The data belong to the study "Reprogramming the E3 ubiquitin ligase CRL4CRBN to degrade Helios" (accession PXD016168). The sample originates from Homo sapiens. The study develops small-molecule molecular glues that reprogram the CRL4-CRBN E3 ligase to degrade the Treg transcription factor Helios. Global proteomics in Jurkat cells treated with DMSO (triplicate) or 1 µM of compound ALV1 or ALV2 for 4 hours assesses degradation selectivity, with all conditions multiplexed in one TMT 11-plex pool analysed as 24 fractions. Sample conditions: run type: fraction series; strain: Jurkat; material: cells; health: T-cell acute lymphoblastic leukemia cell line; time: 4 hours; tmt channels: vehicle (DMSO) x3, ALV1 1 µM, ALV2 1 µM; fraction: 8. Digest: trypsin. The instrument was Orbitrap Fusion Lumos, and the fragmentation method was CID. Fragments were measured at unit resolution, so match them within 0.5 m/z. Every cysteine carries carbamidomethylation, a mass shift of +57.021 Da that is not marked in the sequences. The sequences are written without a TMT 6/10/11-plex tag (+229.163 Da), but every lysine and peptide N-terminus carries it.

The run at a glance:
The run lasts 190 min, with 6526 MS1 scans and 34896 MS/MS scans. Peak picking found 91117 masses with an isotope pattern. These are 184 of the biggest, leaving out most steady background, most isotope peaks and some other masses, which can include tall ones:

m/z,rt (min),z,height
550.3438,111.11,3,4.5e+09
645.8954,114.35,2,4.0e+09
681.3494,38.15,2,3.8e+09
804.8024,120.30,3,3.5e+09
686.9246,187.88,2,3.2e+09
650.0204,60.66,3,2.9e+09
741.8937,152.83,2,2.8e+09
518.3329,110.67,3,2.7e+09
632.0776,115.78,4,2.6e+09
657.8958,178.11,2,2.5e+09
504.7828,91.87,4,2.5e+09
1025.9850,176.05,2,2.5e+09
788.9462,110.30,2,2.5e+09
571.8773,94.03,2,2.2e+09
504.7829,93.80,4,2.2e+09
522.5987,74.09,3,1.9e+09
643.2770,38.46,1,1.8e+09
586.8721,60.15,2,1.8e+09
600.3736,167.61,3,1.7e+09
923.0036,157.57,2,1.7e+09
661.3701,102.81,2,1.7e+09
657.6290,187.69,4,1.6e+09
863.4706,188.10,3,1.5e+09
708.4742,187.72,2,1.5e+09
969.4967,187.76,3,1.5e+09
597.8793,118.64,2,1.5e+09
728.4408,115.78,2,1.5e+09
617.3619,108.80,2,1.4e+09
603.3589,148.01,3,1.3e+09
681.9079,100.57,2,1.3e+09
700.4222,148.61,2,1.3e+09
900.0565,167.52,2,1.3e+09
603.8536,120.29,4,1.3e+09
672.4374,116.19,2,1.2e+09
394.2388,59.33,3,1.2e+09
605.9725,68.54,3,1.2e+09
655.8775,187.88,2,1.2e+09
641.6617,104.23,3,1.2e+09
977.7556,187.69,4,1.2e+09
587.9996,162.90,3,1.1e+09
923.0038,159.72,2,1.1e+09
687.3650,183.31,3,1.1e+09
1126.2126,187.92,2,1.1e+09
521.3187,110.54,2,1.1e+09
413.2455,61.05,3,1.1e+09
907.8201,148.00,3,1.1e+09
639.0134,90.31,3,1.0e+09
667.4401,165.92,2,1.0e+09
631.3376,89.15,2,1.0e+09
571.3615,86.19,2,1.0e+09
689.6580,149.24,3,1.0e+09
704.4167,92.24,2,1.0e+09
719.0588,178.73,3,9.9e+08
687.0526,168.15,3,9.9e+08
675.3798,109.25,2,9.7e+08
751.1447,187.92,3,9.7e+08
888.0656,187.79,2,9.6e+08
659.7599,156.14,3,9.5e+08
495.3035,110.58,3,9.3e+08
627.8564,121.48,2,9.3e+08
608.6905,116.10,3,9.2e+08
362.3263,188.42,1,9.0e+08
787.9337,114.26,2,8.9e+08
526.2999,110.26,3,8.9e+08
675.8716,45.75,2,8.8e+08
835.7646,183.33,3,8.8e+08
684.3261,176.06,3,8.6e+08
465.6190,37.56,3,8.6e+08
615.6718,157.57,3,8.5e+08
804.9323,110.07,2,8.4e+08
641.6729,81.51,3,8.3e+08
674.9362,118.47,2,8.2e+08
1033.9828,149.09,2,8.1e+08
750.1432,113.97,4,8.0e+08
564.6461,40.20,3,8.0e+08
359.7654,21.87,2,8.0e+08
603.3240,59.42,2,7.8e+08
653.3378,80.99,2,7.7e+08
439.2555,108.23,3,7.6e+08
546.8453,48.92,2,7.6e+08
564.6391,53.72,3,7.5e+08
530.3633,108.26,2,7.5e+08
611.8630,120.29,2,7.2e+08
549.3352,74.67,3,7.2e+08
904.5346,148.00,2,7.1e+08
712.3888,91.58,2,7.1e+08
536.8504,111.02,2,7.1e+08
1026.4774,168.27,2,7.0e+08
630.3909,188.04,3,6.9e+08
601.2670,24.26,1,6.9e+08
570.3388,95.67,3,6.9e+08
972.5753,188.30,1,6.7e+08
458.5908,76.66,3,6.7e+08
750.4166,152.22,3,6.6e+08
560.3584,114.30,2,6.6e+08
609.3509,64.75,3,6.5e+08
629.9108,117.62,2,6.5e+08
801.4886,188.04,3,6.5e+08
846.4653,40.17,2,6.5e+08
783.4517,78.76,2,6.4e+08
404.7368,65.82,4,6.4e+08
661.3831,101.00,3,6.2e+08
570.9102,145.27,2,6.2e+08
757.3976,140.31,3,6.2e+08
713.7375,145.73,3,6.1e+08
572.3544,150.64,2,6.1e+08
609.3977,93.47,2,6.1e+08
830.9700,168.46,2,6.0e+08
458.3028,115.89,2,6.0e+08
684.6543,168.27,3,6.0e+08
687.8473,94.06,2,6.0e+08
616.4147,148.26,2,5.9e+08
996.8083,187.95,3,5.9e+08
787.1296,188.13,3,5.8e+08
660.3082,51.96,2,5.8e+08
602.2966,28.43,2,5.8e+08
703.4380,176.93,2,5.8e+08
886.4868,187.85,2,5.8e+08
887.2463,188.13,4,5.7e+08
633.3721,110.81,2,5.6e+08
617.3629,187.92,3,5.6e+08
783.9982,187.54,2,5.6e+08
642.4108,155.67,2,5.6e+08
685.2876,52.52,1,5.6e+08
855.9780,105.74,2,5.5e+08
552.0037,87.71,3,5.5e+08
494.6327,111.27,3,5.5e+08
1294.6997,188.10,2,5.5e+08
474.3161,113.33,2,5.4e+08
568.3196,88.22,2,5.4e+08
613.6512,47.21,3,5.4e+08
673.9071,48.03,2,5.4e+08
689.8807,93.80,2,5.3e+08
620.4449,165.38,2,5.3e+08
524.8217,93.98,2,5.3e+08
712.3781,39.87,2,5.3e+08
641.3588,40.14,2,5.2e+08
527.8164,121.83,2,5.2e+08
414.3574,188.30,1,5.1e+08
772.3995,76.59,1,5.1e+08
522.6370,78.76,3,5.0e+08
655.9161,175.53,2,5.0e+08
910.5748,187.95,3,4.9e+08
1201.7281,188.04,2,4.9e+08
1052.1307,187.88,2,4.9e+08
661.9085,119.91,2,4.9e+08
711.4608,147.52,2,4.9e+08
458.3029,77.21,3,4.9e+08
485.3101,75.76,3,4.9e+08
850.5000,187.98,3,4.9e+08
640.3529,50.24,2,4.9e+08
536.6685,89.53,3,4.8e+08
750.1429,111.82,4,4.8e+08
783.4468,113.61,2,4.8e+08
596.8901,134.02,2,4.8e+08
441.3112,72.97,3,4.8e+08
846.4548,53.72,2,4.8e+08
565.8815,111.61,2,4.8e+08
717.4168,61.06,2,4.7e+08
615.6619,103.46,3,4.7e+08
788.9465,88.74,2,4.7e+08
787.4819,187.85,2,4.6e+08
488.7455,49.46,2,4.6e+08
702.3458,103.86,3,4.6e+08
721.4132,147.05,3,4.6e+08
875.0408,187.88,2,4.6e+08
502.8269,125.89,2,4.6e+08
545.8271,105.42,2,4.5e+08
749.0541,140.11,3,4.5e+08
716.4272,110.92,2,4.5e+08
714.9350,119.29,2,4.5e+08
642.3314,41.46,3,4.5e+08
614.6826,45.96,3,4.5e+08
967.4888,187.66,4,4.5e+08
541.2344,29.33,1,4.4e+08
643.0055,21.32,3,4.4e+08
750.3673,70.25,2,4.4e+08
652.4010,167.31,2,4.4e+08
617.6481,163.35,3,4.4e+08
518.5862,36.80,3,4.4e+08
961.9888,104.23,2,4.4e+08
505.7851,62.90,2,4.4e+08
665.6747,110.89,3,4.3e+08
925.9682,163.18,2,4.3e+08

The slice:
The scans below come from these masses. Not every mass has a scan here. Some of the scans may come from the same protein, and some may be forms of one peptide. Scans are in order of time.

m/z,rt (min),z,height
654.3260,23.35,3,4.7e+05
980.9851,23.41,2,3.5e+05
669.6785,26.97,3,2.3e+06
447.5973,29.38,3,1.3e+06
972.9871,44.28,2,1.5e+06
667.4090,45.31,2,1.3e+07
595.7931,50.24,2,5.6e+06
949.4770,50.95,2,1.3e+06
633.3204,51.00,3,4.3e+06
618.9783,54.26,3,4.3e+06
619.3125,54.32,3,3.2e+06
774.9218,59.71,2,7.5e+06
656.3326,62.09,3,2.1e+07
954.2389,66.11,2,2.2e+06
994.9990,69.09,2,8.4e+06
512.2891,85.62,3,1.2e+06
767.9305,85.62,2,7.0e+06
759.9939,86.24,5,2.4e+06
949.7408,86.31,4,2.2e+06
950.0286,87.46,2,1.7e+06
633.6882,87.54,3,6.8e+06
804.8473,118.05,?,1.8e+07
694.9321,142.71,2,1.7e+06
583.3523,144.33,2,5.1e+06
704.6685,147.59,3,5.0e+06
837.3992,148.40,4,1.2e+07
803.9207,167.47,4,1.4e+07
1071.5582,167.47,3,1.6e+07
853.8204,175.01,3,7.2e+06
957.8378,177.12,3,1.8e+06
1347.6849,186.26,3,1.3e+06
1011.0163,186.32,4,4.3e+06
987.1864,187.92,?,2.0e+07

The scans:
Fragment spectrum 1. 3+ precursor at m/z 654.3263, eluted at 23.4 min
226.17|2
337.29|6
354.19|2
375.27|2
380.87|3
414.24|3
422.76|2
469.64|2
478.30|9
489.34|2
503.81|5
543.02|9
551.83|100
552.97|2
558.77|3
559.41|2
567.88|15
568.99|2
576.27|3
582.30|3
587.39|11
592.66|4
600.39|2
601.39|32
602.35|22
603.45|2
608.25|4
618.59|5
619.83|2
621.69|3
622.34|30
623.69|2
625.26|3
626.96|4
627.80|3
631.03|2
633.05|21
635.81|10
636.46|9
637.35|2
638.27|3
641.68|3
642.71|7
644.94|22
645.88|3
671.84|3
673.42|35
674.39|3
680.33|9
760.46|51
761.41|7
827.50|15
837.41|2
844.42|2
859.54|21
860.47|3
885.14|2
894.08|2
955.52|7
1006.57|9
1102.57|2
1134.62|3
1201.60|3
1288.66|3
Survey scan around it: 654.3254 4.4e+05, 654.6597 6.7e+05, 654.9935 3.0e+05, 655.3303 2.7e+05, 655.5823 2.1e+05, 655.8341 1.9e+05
Proposed peptide: ENEPQQM[+15.9949]VSPSNSLR
Conf.: confident
Marked peaks:
375.27 → y3 +SLR
489.34 → y4 +N
576.27 → y5 +S
673.42 → y6 +P
337.29 → y6^2
760.46 → y7 +S
380.87 → y7^2
859.54 → y8 +V
1006.57 → y9 +M[+15.9949]
503.81 → y9^2
1134.62 → y10 +Q
567.88 → y10^2
680.33 → y12^2 +PQ
827.50 → b5
955.52 → b6 +Q
478.30 → b6^2
1102.57 → b7 +M[+15.9949]
551.83 → b7^2
1201.60 → b8 +V
601.39 → b8^2
1288.66 → b9 +S
644.94 → b9^2
894.08 → b14^2
543.02 → b7-18^2
635.81 → b9-18^2
674.39 → y6+i
761.41 → y7+i
860.47 → y8+i

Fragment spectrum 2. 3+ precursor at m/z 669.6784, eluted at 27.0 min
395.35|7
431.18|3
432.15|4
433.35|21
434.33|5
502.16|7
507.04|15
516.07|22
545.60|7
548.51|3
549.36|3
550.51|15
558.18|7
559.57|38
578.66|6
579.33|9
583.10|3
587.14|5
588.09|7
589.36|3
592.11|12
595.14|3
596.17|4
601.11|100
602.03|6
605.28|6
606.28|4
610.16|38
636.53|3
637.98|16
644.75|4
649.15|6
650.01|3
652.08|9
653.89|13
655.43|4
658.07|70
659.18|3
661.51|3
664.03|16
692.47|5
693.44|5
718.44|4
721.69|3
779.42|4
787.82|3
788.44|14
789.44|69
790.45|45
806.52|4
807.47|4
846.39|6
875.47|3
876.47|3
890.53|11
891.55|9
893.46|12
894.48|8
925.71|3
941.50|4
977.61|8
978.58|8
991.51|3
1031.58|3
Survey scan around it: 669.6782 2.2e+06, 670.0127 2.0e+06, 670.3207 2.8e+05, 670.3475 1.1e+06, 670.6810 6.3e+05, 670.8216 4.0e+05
Proposed peptide: SPASSFSHSTPSGN[+0.9840]GK
Conf.: confident
Marked peaks:
433.35 → y2 +GK
692.47 → y5 +SGN[+0.9840]
789.44 → y6 +P
890.53 → y7 +T
977.61 → y8 +S
718.44 → y12^2
806.52 → b6
893.46 → b7 +S
516.07 → b8^2 +H
559.57 → b9^2 +S
610.16 → b10^2 +T
658.07 → b11^2 +P
875.47 → b7-18
507.04 → b8-18^2
550.51 → b9-18^2
601.11 → y10^2 or b10-18^2
664.03 → prec-18^3
434.33 → y2+i
790.45 → y6+i
894.48 → b7+i

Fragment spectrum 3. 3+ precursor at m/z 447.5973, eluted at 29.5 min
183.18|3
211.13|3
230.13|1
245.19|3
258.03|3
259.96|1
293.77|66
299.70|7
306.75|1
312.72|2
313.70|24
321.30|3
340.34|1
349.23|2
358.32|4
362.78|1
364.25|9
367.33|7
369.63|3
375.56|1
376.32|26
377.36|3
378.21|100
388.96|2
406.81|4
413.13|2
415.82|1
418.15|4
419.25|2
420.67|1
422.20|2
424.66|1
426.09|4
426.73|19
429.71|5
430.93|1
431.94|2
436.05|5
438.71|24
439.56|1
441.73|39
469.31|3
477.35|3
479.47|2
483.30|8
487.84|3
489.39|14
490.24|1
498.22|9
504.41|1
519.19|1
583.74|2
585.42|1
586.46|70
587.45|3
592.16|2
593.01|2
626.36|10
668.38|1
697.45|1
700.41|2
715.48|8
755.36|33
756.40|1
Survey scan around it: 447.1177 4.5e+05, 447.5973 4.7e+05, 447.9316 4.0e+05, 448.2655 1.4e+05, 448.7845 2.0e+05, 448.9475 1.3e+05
Proposed peptide: HMQEPLK
Conf.: confident
Marked peaks:
376.32 → y1 +K
489.39 → y2 +L
245.19 → y2^2
586.46 → y3 +P
293.77 → y3^2
715.48 → y4 +E
422.20 → y5^2 +Q
487.84 → y6^2 +M
367.33 → b1 +H
498.22 → b2 +M
626.36 → b3 +Q
313.70 → b3^2
755.36 → b4 +E
378.21 → b4^2
426.73 → b5^2 +P
483.30 → b6^2 +L
441.73 → prec-18^3
377.36 → y1+i
490.24 → y2+i
587.45 → y3+i
756.40 → b4+i

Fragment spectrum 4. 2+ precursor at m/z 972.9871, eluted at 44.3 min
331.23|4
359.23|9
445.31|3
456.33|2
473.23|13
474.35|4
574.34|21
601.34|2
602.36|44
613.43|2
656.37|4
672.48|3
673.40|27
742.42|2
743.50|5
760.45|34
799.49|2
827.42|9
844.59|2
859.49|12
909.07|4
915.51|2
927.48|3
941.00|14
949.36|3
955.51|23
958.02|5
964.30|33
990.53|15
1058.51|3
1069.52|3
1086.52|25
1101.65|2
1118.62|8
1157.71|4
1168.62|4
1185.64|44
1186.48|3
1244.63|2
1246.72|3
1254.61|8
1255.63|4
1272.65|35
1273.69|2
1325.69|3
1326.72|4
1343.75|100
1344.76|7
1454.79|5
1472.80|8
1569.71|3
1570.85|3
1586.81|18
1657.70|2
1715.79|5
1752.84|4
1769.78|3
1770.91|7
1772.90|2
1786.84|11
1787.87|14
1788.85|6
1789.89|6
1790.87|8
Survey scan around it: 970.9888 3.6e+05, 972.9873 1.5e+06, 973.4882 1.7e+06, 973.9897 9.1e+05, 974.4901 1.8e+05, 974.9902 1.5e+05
Relative to scan 1, this peptide measures about 16.00 Da lighter. Recurring here: scan 1's b5, b6, y6, y7 and y8. Shifted by that mass: scan 1's b7 to 1086.52, b8 to 1185.64, b9 to 1272.65, y9 to 990.53, y10 to 1118.62.
Proposed peptide: ENEPQQMVSPSNSLR
Conf.: confident
Marked peaks:
673.40 → y6
760.45 → y7 +S
859.49 → y8 +V
990.53 → y9 +M
1118.62 → y10 +Q
1246.72 → y11 +Q
1343.75 → y12 +P
672.48 → y12^2
1472.80 → y13 +E
1586.81 → y14 +N
359.23 → b1 +E
473.23 → b2 +N
602.36 → b3 +E
827.42 → b5 +PQ
955.51 → b6 +Q
1086.52 → b7 +M
1185.64 → b8 +V
1272.65 → b9 +S
1570.85 → b12 +PSN
1657.70 → b13 +S
1770.91 → b14 +L
656.37 → y6-17
742.42 → y7-18
743.50 → y7-17
1101.65 → y10-17
1325.69 → y12-18
1326.72 → y12-17
1454.79 → y13-18
1569.71 → y14-17
456.33 → b2-17
1069.52 → b7-17
1168.62 → b8-17
1254.61 → b9-18
1752.84 → b14-18
331.23 → a1
445.31 → a2
574.34 → a3
799.49 → a5
927.48 → a6
1058.51 → a7
1157.71 → a8
1244.63 → a9
964.30 → prec-18^2
474.35 → b2+i
1186.48 → b8+i
1273.69 → b9+i
1344.76 → y12+i

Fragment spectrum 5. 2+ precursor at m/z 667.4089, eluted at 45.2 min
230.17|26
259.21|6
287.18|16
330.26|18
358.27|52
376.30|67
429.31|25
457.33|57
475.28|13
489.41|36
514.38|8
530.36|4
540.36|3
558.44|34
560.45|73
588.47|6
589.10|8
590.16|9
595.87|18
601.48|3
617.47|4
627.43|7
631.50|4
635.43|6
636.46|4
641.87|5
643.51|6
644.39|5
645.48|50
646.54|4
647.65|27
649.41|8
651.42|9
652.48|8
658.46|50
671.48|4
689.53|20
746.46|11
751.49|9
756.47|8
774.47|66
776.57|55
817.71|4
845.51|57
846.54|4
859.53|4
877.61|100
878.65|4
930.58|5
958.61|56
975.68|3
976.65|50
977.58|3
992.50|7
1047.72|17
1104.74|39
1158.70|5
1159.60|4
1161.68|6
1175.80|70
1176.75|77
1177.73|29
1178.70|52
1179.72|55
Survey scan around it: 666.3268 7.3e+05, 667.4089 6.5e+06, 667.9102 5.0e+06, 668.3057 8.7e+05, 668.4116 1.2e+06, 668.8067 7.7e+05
Proposed peptide: GAVTSEALK
Conf.: confident
Marked peaks:
376.30 → y1 +K
489.41 → y2 +L
560.45 → y3 +A
689.53 → y4 +E
776.57 → y5 +S
877.61 → y6 +T
976.65 → y7 +V
1047.72 → y8 +A
287.18 → b1 +G
358.27 → b2 +A
457.33 → b3 +V
558.44 → b4 +T
645.48 → b5 +S
774.47 → b6 +E
845.51 → b7 +A
958.61 → b8 +L
671.48 → y4-18
859.53 → y6-18
540.36 → b4-18
627.43 → b5-18
756.47 → b6-18
259.21 → a1
330.26 → a2
429.31 → a3
530.36 → a4
617.47 → a5
746.46 → a6
930.58 → a8
658.46 → prec-18^2
646.54 → b5+i
846.54 → b7+i
878.65 → y6+i
977.58 → y7+i

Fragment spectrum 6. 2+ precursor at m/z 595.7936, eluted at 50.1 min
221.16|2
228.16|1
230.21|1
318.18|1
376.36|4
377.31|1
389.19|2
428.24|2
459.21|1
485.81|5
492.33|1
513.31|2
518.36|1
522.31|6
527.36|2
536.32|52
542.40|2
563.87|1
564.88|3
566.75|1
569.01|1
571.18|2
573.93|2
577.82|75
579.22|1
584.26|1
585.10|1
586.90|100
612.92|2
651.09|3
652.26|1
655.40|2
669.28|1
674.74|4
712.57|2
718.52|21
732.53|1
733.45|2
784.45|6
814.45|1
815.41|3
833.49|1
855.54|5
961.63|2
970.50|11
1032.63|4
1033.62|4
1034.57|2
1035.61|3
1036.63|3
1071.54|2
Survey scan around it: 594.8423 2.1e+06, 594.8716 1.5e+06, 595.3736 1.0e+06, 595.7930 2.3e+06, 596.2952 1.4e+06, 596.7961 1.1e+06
Proposed peptide: VYYEADTT
Conf.: confident
Marked peaks:
221.16 → y2 +TT
536.32 → y5 +EAD
655.40 → b3 +VYY
784.45 → b4 +E
855.54 → b5 +A
970.50 → b6 +D
1071.54 → b7 +T
389.19 → y4-18
586.90 → prec-18^2

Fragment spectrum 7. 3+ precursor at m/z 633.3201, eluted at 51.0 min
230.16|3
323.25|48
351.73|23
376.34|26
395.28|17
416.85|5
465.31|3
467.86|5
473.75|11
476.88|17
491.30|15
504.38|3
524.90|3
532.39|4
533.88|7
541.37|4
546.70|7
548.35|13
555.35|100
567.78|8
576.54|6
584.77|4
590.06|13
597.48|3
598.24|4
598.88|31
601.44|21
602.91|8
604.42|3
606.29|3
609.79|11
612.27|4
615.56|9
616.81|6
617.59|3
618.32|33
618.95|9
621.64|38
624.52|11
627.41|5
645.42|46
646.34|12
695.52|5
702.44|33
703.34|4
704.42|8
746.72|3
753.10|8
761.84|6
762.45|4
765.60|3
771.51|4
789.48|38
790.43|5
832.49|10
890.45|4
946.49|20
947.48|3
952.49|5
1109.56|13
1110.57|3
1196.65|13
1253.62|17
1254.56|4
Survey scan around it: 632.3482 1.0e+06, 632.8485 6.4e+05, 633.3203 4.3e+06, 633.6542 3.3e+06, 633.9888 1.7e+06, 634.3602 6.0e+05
Proposed peptide: STNNWNYSGPGDK
Conf.: confident
Marked peaks:
376.34 → y1 +K
491.30 → y2 +D
548.35 → y3 +G
645.42 → y4 +P
323.25 → y4^2
702.44 → y5 +G
351.73 → y5^2
789.48 → y6 +S
395.28 → y6^2
952.49 → y7 +Y
476.88 → y7^2
533.88 → y8^2 +N
532.39 → b3 +STN
832.49 → b5 +NW
946.49 → b6 +N
473.75 → b6^2
1109.56 → b7 +Y
555.35 → b7^2
1196.65 → b8 +S
598.88 → b8^2
1253.62 → b9 +G
704.42 → b11^2 +PG
761.84 → b12^2 +D
771.51 → y6-18
467.86 → y7-18^2
524.90 → y8-18^2
590.06 → b8-18^2
695.52 → b11-18^2
753.10 → b12-18^2
504.38 → a3
703.34 → y5+i
790.43 → y6+i
947.48 → b6+i
1110.57 → b7+i
1254.56 → b9+i

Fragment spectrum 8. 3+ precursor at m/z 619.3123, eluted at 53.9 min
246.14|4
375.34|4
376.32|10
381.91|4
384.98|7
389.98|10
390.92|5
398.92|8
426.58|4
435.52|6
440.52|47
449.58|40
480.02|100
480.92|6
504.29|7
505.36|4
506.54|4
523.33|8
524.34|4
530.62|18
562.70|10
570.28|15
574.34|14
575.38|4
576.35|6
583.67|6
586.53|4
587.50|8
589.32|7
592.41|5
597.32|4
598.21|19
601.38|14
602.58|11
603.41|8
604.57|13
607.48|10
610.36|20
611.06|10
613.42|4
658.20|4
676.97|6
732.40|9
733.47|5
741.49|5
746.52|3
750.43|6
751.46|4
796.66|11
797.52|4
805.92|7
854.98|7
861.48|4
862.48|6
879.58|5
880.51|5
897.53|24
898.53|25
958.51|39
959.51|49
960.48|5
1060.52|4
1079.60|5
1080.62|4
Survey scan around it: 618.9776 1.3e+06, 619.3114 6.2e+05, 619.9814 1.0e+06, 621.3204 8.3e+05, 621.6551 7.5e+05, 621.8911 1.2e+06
Proposed peptide: HGVSWTPEEVEEAR at M+1
Conf.: confident
Marked peaks:
246.14 → y2 +AR
375.34 → y3 +E
504.29 → y4 +E
732.40 → y6 +EV
861.48 → y7 +E
958.51 → y8 +P
480.02 → y8^2
530.62 → y9^2 +T
523.33 → b3 +HGV
610.36 → b4 +S
398.92 → b5^2 +W
897.53 → b6 +T
449.58 → b6^2
562.70 → b8^2 +PE
592.41 → b4-18
879.58 → b6-18
796.66 → b12-18^2 or b5
733.47 → y6+i

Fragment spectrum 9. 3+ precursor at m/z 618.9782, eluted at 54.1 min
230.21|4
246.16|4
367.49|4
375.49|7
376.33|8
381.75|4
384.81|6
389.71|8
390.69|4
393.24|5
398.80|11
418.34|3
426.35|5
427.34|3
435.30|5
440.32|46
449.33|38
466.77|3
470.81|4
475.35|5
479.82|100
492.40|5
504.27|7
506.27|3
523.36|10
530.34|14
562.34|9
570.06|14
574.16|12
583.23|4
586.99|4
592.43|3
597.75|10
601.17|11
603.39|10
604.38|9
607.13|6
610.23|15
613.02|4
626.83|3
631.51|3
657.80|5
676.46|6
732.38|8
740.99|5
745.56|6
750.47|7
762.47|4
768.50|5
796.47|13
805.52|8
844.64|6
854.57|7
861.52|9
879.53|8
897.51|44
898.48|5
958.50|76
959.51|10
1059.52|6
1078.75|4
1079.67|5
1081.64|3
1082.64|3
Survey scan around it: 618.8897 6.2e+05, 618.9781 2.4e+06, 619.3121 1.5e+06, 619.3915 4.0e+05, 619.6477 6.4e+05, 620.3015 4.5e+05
Proposed peptide: HGVSWTPEEVEEAR
Conf.: confident
Marked peaks:
246.16 → y2 +AR
504.27 → y4 +EE
603.39 → y5 +V
732.38 → y6 +E
861.52 → y7 +E
958.50 → y8 +P
479.82 → y8^2
1059.52 → y9 +T
530.34 → y9^2
523.36 → b3 +HGV
796.47 → b5 +SW
398.80 → b5^2
897.51 → b6 +T
449.33 → b6^2
562.34 → b8^2 +PE
626.83 → b9^2 +E
676.46 → b10^2 +V
740.99 → b11^2 +E
805.52 → b12^2 +E
592.43 → b4-18
879.53 → b6-18
440.32 → b6-18^2
768.50 → a5
898.48 → b6+i
959.51 → y8+i

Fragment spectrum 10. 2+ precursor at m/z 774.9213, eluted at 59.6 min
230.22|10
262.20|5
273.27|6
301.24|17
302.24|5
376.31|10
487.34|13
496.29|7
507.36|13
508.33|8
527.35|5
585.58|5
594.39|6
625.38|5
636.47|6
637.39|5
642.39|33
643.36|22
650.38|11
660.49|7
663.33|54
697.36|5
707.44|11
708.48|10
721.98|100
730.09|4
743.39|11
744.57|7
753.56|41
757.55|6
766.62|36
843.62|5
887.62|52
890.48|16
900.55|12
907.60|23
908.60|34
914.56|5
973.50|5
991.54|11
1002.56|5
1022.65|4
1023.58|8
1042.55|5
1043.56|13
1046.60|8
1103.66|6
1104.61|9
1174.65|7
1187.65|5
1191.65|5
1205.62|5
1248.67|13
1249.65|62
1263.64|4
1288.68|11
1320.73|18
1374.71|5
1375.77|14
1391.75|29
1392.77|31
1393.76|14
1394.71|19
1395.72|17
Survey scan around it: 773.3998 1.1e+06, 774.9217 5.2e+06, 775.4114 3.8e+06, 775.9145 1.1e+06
Proposed peptide: APEDTVAEMK
Conf.: confident
Marked peaks:
376.31 → y1 +K
507.36 → y2 +M
636.47 → y3 +E
707.44 → y4 +A
907.60 → y6 +TV
1022.65 → y7 +D
1248.67 → y9 +PE
301.24 → b1 +A
527.35 → b3 +PE
642.39 → b4 +D
743.39 → b5 +T
1042.55 → b8 +VAE
890.48 → y6-17
273.27 → a1

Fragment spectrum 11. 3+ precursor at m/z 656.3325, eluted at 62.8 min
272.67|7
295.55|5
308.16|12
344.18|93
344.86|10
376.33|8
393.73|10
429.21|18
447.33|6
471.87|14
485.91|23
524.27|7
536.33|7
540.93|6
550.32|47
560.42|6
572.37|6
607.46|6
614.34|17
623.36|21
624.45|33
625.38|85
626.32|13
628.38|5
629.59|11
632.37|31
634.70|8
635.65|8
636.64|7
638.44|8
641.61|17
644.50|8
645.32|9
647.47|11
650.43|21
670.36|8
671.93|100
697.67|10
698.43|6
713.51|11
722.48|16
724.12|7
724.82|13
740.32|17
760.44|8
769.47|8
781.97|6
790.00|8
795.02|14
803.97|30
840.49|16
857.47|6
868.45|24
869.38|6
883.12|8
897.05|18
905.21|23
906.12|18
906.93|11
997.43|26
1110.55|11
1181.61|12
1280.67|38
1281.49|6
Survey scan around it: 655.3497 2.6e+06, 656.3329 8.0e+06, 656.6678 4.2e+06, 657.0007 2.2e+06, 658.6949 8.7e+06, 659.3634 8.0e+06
Proposed peptide: GREDVALEQDTYWR
Conf.: confident
Marked peaks:
524.27 → y3 +YWR
625.38 → y4 +T
740.32 → y5 +D
868.45 → y6 +Q
997.43 → y7 +E
1110.55 → y8 +L
1181.61 → y9 +A
1280.67 → y10 +V
572.37 → b3 +GRE
393.73 → b5^2 +DV
857.47 → b6 +A
429.21 → b6^2
485.91 → b7^2 +L
550.32 → b8^2 +E
614.34 → b9^2 +Q
671.93 → b10^2 +D
722.48 → b11^2 +T
803.97 → b12^2 +Y
897.05 → b13^2 +W
607.46 → y4-18
670.36 → b4-17
769.47 → b5-17
840.49 → b6-17
713.51 → b11-18^2
795.02 → b12-18^2
344.18 → b4^2 or y2-17
650.43 → prec-18^3
626.32 → y4+i
869.38 → y6+i
1281.49 → y10+i

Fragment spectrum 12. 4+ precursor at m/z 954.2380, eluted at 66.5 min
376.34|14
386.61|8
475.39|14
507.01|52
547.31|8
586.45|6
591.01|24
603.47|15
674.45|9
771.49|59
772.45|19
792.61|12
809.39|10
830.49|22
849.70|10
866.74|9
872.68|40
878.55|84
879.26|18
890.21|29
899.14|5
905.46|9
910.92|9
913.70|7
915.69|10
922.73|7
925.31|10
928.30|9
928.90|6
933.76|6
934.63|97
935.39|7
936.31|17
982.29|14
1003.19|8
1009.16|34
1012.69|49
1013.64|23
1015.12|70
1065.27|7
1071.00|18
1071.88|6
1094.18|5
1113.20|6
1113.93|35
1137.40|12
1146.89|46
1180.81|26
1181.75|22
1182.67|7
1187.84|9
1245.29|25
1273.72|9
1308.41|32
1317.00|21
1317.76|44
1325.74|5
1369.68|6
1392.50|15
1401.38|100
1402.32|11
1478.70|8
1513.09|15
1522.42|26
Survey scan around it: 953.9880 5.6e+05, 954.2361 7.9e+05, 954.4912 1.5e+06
Proposed peptide: SRPEAVSHPLNTVTEDM[+15.9949]YTN[+0.9840]GSPAPGSPAQVK at M+1
Conf.: likely
Runners-up: SRPEAVSHPLN[+0.9840]TVTEDM[+15.9949]YTNGSPAPGSPAQVK at M+1 [unlikely]
Marked peaks (best match):
376.34 → y1 +K
475.39 → y2 +V
603.47 → y3 +Q
674.45 → y4 +A
771.49 → y5 +P
386.61 → y5^2
915.69 → y7 +GS
1012.69 → y8 +P
507.01 → y8^2
1180.81 → y10 +PA
591.01 → y10^2
547.31 → b8^2
809.39 → b13^2
1137.40 → b18^2
1187.84 → b19^2 +T
1245.29 → b20^2 +N[+0.9840]
1273.72 → b21^2 +G
849.70 → b21^3
1317.00 → b22^2 +S
878.55 → b22^3
910.92 → b23^3 +P
1401.38 → b24^2 +A
934.63 → b24^3
1478.70 → b26^2 +PG
1015.12 → b27^3 +S
1071.00 → b29^3 +PA
1113.93 → b30^3 +Q
1146.89 → b31^3 +V
586.45 → y3-17
1308.41 → b22-18^2
1392.50 → b24-18^2
982.29 → b16^2 or y26^3
772.45 → y5+i
1013.64 → y8+i
1181.75 → y10+i

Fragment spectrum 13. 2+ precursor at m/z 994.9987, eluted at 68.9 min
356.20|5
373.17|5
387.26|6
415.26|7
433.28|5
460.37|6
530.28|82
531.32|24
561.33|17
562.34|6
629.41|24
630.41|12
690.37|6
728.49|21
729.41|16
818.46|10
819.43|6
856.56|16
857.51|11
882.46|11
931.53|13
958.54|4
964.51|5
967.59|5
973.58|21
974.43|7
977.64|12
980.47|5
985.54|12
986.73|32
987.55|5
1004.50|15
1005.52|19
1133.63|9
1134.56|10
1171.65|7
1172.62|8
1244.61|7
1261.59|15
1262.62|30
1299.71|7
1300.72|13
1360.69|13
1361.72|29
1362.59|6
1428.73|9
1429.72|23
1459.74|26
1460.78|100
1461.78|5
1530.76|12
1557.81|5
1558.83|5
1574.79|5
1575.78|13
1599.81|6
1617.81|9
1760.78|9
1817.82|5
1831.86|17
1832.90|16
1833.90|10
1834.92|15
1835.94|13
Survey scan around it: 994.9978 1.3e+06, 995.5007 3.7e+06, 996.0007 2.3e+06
Proposed peptide: GQDVVQEWQETSPTR
Conf.: confident
Marked peaks:
373.17 → y3 +PTR
460.37 → y4 +S
561.33 → y5 +T
690.37 → y6 +E
818.46 → y7 +Q
1004.50 → y8 +W
1133.63 → y9 +E
1261.59 → y10 +Q
1360.69 → y11 +V
1459.74 → y12 +V
1574.79 → y13 +D
415.26 → b2 +GQ
530.28 → b3 +D
629.41 → b4 +V
728.49 → b5 +V
856.56 → b6 +Q
985.54 → b7 +E
1171.65 → b8 +W
1299.71 → b9 +Q
1428.73 → b10 +E
356.20 → y3-17
1244.61 → y10-17
1557.81 → y13-17
967.59 → b7-18
1599.81 → b12-17
387.26 → a2
531.32 → b3+i
562.34 → y5+i
630.41 → b4+i
819.43 → y7+i
857.51 → b6+i
1558.83 → y13-17+i

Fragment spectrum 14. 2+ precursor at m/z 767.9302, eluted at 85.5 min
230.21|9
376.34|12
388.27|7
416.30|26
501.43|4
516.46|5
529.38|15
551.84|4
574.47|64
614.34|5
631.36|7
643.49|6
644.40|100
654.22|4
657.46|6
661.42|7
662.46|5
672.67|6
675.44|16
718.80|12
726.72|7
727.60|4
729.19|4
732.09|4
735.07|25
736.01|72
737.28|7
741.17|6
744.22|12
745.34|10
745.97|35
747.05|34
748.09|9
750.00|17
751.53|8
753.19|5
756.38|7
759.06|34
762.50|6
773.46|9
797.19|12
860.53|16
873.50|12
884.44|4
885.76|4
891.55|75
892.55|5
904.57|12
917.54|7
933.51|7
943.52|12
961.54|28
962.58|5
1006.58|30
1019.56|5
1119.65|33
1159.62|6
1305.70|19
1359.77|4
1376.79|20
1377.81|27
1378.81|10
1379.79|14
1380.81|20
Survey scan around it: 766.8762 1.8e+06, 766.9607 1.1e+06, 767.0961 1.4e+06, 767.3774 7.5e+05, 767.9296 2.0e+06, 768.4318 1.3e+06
Proposed peptide: WLDESTPTK
Conf.: confident
Marked peaks:
376.34 → y1 +K
574.47 → y3 +PT
675.44 → y4 +T
762.50 → y5 +S
891.55 → y6 +E
1006.58 → y7 +D
1119.65 → y8 +L
416.30 → b1 +W
529.38 → b2 +L
644.40 → b3 +D
773.46 → b4 +E
860.53 → b5 +S
961.54 → b6 +T
1159.62 → b8 +PT
657.46 → y4-18
873.50 → y6-18
756.38 → b4-17
943.52 → b6-18
388.27 → a1
501.43 → a2
933.51 → a6
759.06 → prec-18^2
892.55 → y6+i
962.58 → b6+i

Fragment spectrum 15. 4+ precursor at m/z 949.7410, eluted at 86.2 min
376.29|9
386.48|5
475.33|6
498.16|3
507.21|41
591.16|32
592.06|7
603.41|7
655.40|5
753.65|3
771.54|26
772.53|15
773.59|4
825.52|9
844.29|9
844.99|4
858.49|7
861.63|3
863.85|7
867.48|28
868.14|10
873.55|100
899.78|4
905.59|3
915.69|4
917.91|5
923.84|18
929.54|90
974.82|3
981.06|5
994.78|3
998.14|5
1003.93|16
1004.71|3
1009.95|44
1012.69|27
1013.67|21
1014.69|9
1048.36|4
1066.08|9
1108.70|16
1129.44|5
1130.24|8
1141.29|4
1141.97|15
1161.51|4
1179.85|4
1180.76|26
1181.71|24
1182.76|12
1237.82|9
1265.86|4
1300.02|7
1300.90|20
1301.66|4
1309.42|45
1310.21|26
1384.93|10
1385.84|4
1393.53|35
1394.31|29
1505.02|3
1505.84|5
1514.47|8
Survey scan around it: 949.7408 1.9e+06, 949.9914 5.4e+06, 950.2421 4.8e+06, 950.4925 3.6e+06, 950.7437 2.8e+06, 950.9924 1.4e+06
Proposed peptide: SRPEAVSHPLNTVTEDMYTNGSPAPGSPAQVK
Conf.: probable
Marked peaks:
376.29 → y1 +K
475.33 → y2 +V
603.41 → y3 +Q
771.54 → y5 +PA
858.49 → y6 +S
915.69 → y7 +G
1012.69 → y8 +P
1180.76 → y10 +PA
591.16 → y10^2
1009.95 → y27^3
1108.70 → y30^3 +PEA
1129.44 → b18^2
1179.85 → b19^2 +T
994.78 → y8-18
507.21 → y8^2 or b12^3
772.53 → y5+i
1013.67 → y8+i
1181.71 → y10+i

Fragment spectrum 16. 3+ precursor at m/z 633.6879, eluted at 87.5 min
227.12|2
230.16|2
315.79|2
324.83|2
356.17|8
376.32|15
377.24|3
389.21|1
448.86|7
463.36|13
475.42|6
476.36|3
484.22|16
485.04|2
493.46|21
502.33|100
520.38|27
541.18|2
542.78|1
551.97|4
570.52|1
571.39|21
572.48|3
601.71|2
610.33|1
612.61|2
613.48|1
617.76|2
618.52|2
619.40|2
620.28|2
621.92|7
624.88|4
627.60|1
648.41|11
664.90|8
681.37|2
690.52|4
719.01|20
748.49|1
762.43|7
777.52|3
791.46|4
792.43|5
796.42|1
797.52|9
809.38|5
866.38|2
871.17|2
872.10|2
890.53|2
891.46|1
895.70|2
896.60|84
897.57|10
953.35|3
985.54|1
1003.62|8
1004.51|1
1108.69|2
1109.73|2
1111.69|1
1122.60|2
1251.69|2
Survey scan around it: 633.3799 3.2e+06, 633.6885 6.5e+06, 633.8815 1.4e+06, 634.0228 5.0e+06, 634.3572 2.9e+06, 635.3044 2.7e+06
Proposed peptide: ELVPEVPEEQGSK
Conf.: confident
Marked peaks:
376.32 → y1 +K
463.36 → y2 +S
520.38 → y3 +G
648.41 → y4 +Q
777.52 → y5 +E
1003.62 → y7 +PE
502.33 → y7^2
551.97 → y8^2 +V
664.90 → y10^2 +PE
571.39 → b3 +ELV
797.52 → b5 +PE
896.60 → b6 +V
448.86 → b6^2
1122.60 → b8 +PE
1251.69 → b9 +E
690.52 → b10^2 +Q
719.01 → b11^2 +G
493.46 → y7-18^2
681.37 → b10-18^2
377.24 → y1+i
572.48 → b3+i
897.57 → b6+i
1004.51 → y7+i

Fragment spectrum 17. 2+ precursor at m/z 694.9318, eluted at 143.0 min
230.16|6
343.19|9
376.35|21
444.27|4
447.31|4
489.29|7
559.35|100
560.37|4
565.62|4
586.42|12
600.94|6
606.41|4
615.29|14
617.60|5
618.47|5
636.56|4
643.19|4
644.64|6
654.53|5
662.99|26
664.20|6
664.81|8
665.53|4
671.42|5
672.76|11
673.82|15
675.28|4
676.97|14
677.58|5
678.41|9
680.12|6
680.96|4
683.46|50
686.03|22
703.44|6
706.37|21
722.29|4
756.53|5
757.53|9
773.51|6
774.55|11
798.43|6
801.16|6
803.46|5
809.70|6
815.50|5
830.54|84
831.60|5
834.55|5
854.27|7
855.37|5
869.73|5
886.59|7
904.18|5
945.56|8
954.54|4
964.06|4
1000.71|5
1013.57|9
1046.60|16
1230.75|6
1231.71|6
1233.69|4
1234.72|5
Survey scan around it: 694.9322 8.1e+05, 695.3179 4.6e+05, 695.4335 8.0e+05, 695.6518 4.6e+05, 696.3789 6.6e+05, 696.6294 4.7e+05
Proposed peptide: LTDFPPIK
Conf.: confident
Marked peaks:
376.35 → y1 +K
489.29 → y2 +I
586.42 → y3 +P
683.46 → y4 +P
830.54 → y5 +F
945.56 → y6 +D
1046.60 → y7 +T
343.19 → b1 +L
444.27 → b2 +T
559.35 → b3 +D
706.37 → b4 +F
803.46 → b5 +P
1013.57 → b7 +PI
678.41 → a4
686.03 → prec-18^2
560.37 → b3+i
831.60 → y5+i

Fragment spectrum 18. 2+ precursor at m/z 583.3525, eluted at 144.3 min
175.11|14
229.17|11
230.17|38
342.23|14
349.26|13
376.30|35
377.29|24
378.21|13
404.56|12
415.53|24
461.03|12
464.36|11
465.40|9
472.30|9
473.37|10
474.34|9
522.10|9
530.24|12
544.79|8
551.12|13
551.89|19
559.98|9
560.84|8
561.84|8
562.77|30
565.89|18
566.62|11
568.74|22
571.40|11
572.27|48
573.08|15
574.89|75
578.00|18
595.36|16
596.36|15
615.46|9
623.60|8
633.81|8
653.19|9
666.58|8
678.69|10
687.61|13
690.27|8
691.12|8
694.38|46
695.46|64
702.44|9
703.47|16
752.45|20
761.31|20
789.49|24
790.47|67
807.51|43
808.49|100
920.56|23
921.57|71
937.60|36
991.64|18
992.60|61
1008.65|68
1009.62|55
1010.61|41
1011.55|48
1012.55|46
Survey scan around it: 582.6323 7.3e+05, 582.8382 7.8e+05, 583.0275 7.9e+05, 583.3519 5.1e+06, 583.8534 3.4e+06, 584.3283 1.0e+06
Proposed peptide: FSMVILAR
Conf.: confident
Marked peaks:
175.11 → y1 +R
472.30 → y4 +ILA
571.40 → y5 +V
702.44 → y6 +M
789.49 → y7 +S
377.29 → b1 +F
464.36 → b2 +S
595.36 → b3 +M
694.38 → b4 +V
807.51 → b5 +I
920.56 → b6 +L
991.64 → b7 +A
229.17 → y2-17
342.23 → y3-17
349.26 → a1
666.58 → a4

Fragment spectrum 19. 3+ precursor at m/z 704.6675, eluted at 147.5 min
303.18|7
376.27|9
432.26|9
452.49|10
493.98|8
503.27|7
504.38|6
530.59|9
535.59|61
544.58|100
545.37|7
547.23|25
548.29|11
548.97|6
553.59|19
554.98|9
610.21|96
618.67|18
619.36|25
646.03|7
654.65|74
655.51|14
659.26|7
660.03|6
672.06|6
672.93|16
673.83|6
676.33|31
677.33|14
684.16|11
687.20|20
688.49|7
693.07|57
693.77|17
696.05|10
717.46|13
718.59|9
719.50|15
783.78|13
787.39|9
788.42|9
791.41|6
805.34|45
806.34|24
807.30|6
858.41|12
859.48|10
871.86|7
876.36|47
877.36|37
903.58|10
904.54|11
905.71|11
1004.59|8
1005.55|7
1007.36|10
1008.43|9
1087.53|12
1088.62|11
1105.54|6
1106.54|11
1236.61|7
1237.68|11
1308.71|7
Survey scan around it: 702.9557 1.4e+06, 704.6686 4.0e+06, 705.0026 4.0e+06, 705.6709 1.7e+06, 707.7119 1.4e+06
Proposed peptide: PVGSFWTTMAEEDEQR
Conf.: confident
Marked peaks:
303.18 → y2 +QR
432.26 → y3 +E
547.23 → y4 +D
676.33 → y5 +E
805.34 → y6 +E
876.36 → y7 +A
1007.36 → y8 +M
554.98 → y9^2 +T
717.46 → b5
903.58 → b6 +W
1004.59 → b7 +T
1105.54 → b8 +T
553.59 → b8^2
1236.61 → b9 +M
654.65 → b10^2 +A
783.78 → b12^2 +EE
659.26 → y5-17
787.39 → y6-18
788.42 → y6-17
858.41 → y7-18
544.58 → b8-18^2
548.29 → y4+i
677.33 → y5+i
806.34 → y6+i

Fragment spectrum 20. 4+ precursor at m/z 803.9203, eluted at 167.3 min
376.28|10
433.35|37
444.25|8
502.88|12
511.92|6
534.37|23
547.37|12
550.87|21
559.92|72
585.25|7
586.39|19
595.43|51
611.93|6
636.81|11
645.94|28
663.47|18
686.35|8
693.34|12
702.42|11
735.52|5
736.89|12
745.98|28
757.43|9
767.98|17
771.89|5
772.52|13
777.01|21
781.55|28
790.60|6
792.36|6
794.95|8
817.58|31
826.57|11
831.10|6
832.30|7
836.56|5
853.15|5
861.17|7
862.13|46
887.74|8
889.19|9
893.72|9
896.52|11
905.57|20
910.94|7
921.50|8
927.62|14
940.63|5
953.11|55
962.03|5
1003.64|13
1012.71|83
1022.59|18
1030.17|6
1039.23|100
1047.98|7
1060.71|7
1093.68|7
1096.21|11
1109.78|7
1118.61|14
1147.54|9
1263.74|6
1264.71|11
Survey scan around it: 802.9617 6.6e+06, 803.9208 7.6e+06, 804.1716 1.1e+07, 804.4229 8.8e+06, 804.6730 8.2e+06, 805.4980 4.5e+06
Proposed peptide: LSSFATSVAEDQSVASLTAPQTEETGK
Conf.: confident
Marked peaks:
376.28 → y1 +K
433.35 → y2 +G
534.37 → y3 +T
663.47 → y4 +E
792.36 → y5 +E
1118.61 → y8 +PQT
559.92 → y8^2
595.43 → y9^2 +A
645.94 → y10^2 +T
702.42 → y11^2 +L
745.98 → y12^2 +S
781.55 → y13^2 +A
831.10 → y14^2 +V
1060.71 → y18^2
1096.21 → y19^2 +A
735.52 → b5
836.56 → b6 +T
1022.59 → b8 +SV
1093.68 → b9 +A
547.37 → b9^2
777.01 → b13^2
826.57 → b14^2 +V
862.13 → b15^2 +A
962.03 → b17^2 +SL
1012.71 → b18^2 +T
1047.98 → b19^2 +A
772.52 → y13-18^2
767.98 → b13-18^2
817.58 → b14-18^2
853.15 → b15-18^2
896.52 → b16-18^2
953.11 → b17-18^2
1039.23 → b19-18^2
905.57 → b16^2 or b7-18
1003.64 → b18-18^2 or y7-18

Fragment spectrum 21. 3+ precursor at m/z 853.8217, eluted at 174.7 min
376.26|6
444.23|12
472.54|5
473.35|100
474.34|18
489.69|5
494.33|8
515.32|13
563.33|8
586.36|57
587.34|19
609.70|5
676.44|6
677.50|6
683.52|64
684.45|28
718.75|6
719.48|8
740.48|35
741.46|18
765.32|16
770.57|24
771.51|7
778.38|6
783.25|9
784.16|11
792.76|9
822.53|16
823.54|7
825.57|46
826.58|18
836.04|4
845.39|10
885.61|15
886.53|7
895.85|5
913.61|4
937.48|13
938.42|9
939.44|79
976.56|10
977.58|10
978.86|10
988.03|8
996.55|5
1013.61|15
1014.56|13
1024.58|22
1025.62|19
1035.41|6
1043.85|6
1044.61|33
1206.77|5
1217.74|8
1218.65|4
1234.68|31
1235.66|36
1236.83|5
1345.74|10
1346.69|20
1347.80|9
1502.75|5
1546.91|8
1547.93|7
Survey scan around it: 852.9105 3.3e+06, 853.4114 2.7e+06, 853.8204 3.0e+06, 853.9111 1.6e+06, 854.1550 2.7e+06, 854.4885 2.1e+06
Proposed peptide: VDAAPGIPPAVESIQDSPLPK
Conf.: confident
Marked peaks:
376.26 → y1 +K
473.35 → y2 +P
683.52 → y4 +PL
770.57 → y5 +S
885.61 → y6 +D
1013.61 → y7 +Q
444.23 → b2 +VD
515.32 → b3 +A
740.48 → b6 +APG
1217.74 → b11
1346.69 → b12 +E
1546.91 → b14 +SI
996.55 → y7-17
825.57 → a7
586.36 → b4 or y3
939.44 → y16^2 or b17^2
474.34 → y2+i
684.45 → y4+i
741.46 → b6+i
771.51 → y5+i
1218.65 → b11+i
1347.80 → b12+i
1547.93 → b14+i

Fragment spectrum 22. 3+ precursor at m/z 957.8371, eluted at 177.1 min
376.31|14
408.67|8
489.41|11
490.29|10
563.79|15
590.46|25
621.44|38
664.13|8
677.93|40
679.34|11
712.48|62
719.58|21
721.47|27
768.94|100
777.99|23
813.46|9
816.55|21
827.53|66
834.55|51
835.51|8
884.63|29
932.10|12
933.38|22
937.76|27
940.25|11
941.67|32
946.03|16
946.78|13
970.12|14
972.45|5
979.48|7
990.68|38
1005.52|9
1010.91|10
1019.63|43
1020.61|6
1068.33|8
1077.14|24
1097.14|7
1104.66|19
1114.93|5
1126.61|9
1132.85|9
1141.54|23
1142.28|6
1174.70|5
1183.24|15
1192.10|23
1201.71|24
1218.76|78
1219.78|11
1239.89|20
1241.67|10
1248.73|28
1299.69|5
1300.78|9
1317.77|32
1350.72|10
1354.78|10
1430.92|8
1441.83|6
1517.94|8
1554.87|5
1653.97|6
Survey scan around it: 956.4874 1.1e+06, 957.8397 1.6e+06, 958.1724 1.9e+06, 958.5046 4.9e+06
Proposed peptide: SQYAHYFDLSLVNNGVDETLK
Conf.: confident
Marked peaks:
376.31 → y1 +K
489.41 → y2 +L
590.46 → y3 +T
719.58 → y4 +E
834.55 → y5 +D
990.68 → y7 +GV
1104.66 → y8 +N
1218.76 → y9 +N
1317.77 → y10 +V
1430.92 → y11 +L
1517.94 → y12 +S
1097.14 → y17^2
679.34 → b4
979.48 → b6 +HY
1126.61 → b7 +F
563.79 → b7^2
1241.67 → b8 +D
621.44 → b8^2
1354.78 → b9 +L
677.93 → b9^2
1441.83 → b10 +S
721.47 → b10^2
1554.87 → b11 +L
777.99 → b11^2
1653.97 → b12 +V
827.53 → b12^2
884.63 → b13^2 +N
941.67 → b14^2 +N
970.12 → b15^2 +G
1019.63 → b16^2 +V
1077.14 → b17^2 +D
1141.54 → b18^2 +E
1192.10 → b19^2 +T
1248.73 → b20^2 +L
1201.71 → y9-17
1299.69 → y10-18
1300.78 → y10-17
712.48 → b10-18^2
768.94 → b11-18^2
1068.33 → b17-18^2
1183.24 → b19-18^2
1239.89 → b20-18^2
1132.85 → y18^2 or b18-18^2
835.51 → y5+i
1219.78 → y9+i

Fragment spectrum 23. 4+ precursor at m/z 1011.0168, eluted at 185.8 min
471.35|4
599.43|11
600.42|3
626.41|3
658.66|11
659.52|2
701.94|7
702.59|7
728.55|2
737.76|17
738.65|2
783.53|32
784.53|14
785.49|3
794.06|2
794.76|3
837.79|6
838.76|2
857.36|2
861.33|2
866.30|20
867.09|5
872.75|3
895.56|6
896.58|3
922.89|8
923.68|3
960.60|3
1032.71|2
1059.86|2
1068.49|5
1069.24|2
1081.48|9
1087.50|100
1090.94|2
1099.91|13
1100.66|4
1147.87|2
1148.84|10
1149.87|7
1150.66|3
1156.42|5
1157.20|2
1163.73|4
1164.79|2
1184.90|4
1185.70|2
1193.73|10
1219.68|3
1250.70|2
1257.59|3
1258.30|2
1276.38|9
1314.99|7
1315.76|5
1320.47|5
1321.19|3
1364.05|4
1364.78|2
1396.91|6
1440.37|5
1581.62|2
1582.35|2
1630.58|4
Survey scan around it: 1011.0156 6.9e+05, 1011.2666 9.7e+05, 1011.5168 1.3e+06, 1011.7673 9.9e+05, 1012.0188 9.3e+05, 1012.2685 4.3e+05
Proposed peptide: QIQPSPPWSYDQSYQYLGSIASPSVHPATPISPGR
Conf.: confident
Marked peaks:
626.41 → y6
895.56 → y9 +PAT
658.66 → y13^2
701.94 → y14^2 +S
737.76 → y15^2 +A
794.06 → y16^2 +I
837.79 → y17^2 +S
866.30 → y18^2 +G
922.89 → y19^2 +L
1314.99 → y25^2
471.35 → b2 +QI
599.43 → b3 +Q
783.53 → b5 +PS
1163.73 → b8 +PPW
1250.70 → b9 +S
1099.91 → b16^2
1320.47 → b21^2
600.42 → b3+i
784.53 → b5+i
896.58 → y9+i
1164.79 → b8+i

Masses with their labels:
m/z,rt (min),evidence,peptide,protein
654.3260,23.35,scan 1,ENEPQQM[+15.9949]VSPSNSLR,ZNF106
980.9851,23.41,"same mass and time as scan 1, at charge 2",ENEPQQM[+15.9949]VSPSNSLR,ZNF106
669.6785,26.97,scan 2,SPASSFSHSTPSGN[+0.9840]GK,MAP1A
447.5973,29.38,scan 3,HMQEPLK,MAP1A
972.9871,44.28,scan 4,ENEPQQMVSPSNSLR,ZNF106
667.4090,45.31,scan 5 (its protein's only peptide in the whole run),GAVTSEALK,MRPL54 (rests on one peptide)
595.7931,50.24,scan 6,VYYEADTT,CKAP2
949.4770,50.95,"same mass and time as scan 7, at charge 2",STNNWNYSGPGDK,ZNF106
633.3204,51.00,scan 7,STNNWNYSGPGDK,ZNF106
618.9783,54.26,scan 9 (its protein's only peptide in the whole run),HGVSWTPEEVEEAR,ZHX1 (rests on one peptide)
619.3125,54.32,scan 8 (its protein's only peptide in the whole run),HGVSWTPEEVEEAR at M+1,ZHX1 (rests on one peptide)
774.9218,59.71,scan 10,APEDTVAEMK,MAP1A
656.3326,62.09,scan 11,GREDVALEQDTYWR,MAP1A
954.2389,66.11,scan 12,SRPEAVSHPLNTVTEDM[+15.9949]YTN[+0.9840]GSPAPGSPAQVK at M+1 (uncertain),MPP1
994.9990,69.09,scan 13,GQDVVQEWQETSPTR,MAP1A
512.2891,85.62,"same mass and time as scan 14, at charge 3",WLDESTPTK,USP48
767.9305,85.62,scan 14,WLDESTPTK,USP48
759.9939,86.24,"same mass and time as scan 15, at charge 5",SRPEAVSHPLNTVTEDMYTNGSPAPGSPAQVK,MPP1
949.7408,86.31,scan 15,SRPEAVSHPLNTVTEDMYTNGSPAPGSPAQVK,MPP1
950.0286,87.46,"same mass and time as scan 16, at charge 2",ELVPEVPEEQGSK,MAP1A
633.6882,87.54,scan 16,ELVPEVPEEQGSK,MAP1A
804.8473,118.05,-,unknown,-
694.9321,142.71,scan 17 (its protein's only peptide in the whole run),LTDFPPIK,BCKDK (rests on one peptide)
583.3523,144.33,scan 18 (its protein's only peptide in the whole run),FSMVILAR,METTL17 (rests on one peptide)
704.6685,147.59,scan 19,PVGSFWTTMAEEDEQR,CKAP2
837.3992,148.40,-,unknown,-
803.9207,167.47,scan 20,LSSFATSVAEDQSVASLTAPQTEETGK,MAP1A
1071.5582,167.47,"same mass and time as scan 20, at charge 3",LSSFATSVAEDQSVASLTAPQTEETGK,MAP1A
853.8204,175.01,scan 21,VDAAPGIPPAVESIQDSPLPK,TBCC
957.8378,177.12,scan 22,SQYAHYFDLSLVNNGVDETLK,MPP1
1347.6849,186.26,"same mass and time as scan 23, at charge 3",QIQPSPPWSYDQSYQYLGSIASPSVHPATPISPGR,RUNX1
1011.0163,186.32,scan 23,QIQPSPPWSYDQSYQYLGSIASPSVHPATPISPGR,RUNX1
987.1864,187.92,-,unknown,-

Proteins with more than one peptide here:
- Scans 1, 4 and 7: 2 peptides of Zinc finger protein 106 (ZNF106, Q9H2Y7). These scans cover residues 231-243 and 885-899 of its 1883 residues.
- Scans 2, 3, 10, 11, 13, 16 and 20: 7 peptides of Microtubule-associated protein 1A (MAP1A, P78559). These scans cover residues 594-606, 684-690, 838-864, 1288-1303, 1510-1519, 1643-1657 and 1685-1698 of its 2803 residues.
- Scans 6 and 19: 2 peptides of Cytoskeleton-associated protein 2 (CKAP2, Q8WWK9). These scans cover residues 402-417 and 676-683 of its 683 residues.
- Scans 12, 15 and 22: 2 peptides of 55 kDa erythrocyte membrane protein (MPP1, Q00013). These scans cover residues 31-62 and 424-444 of its 466 residues.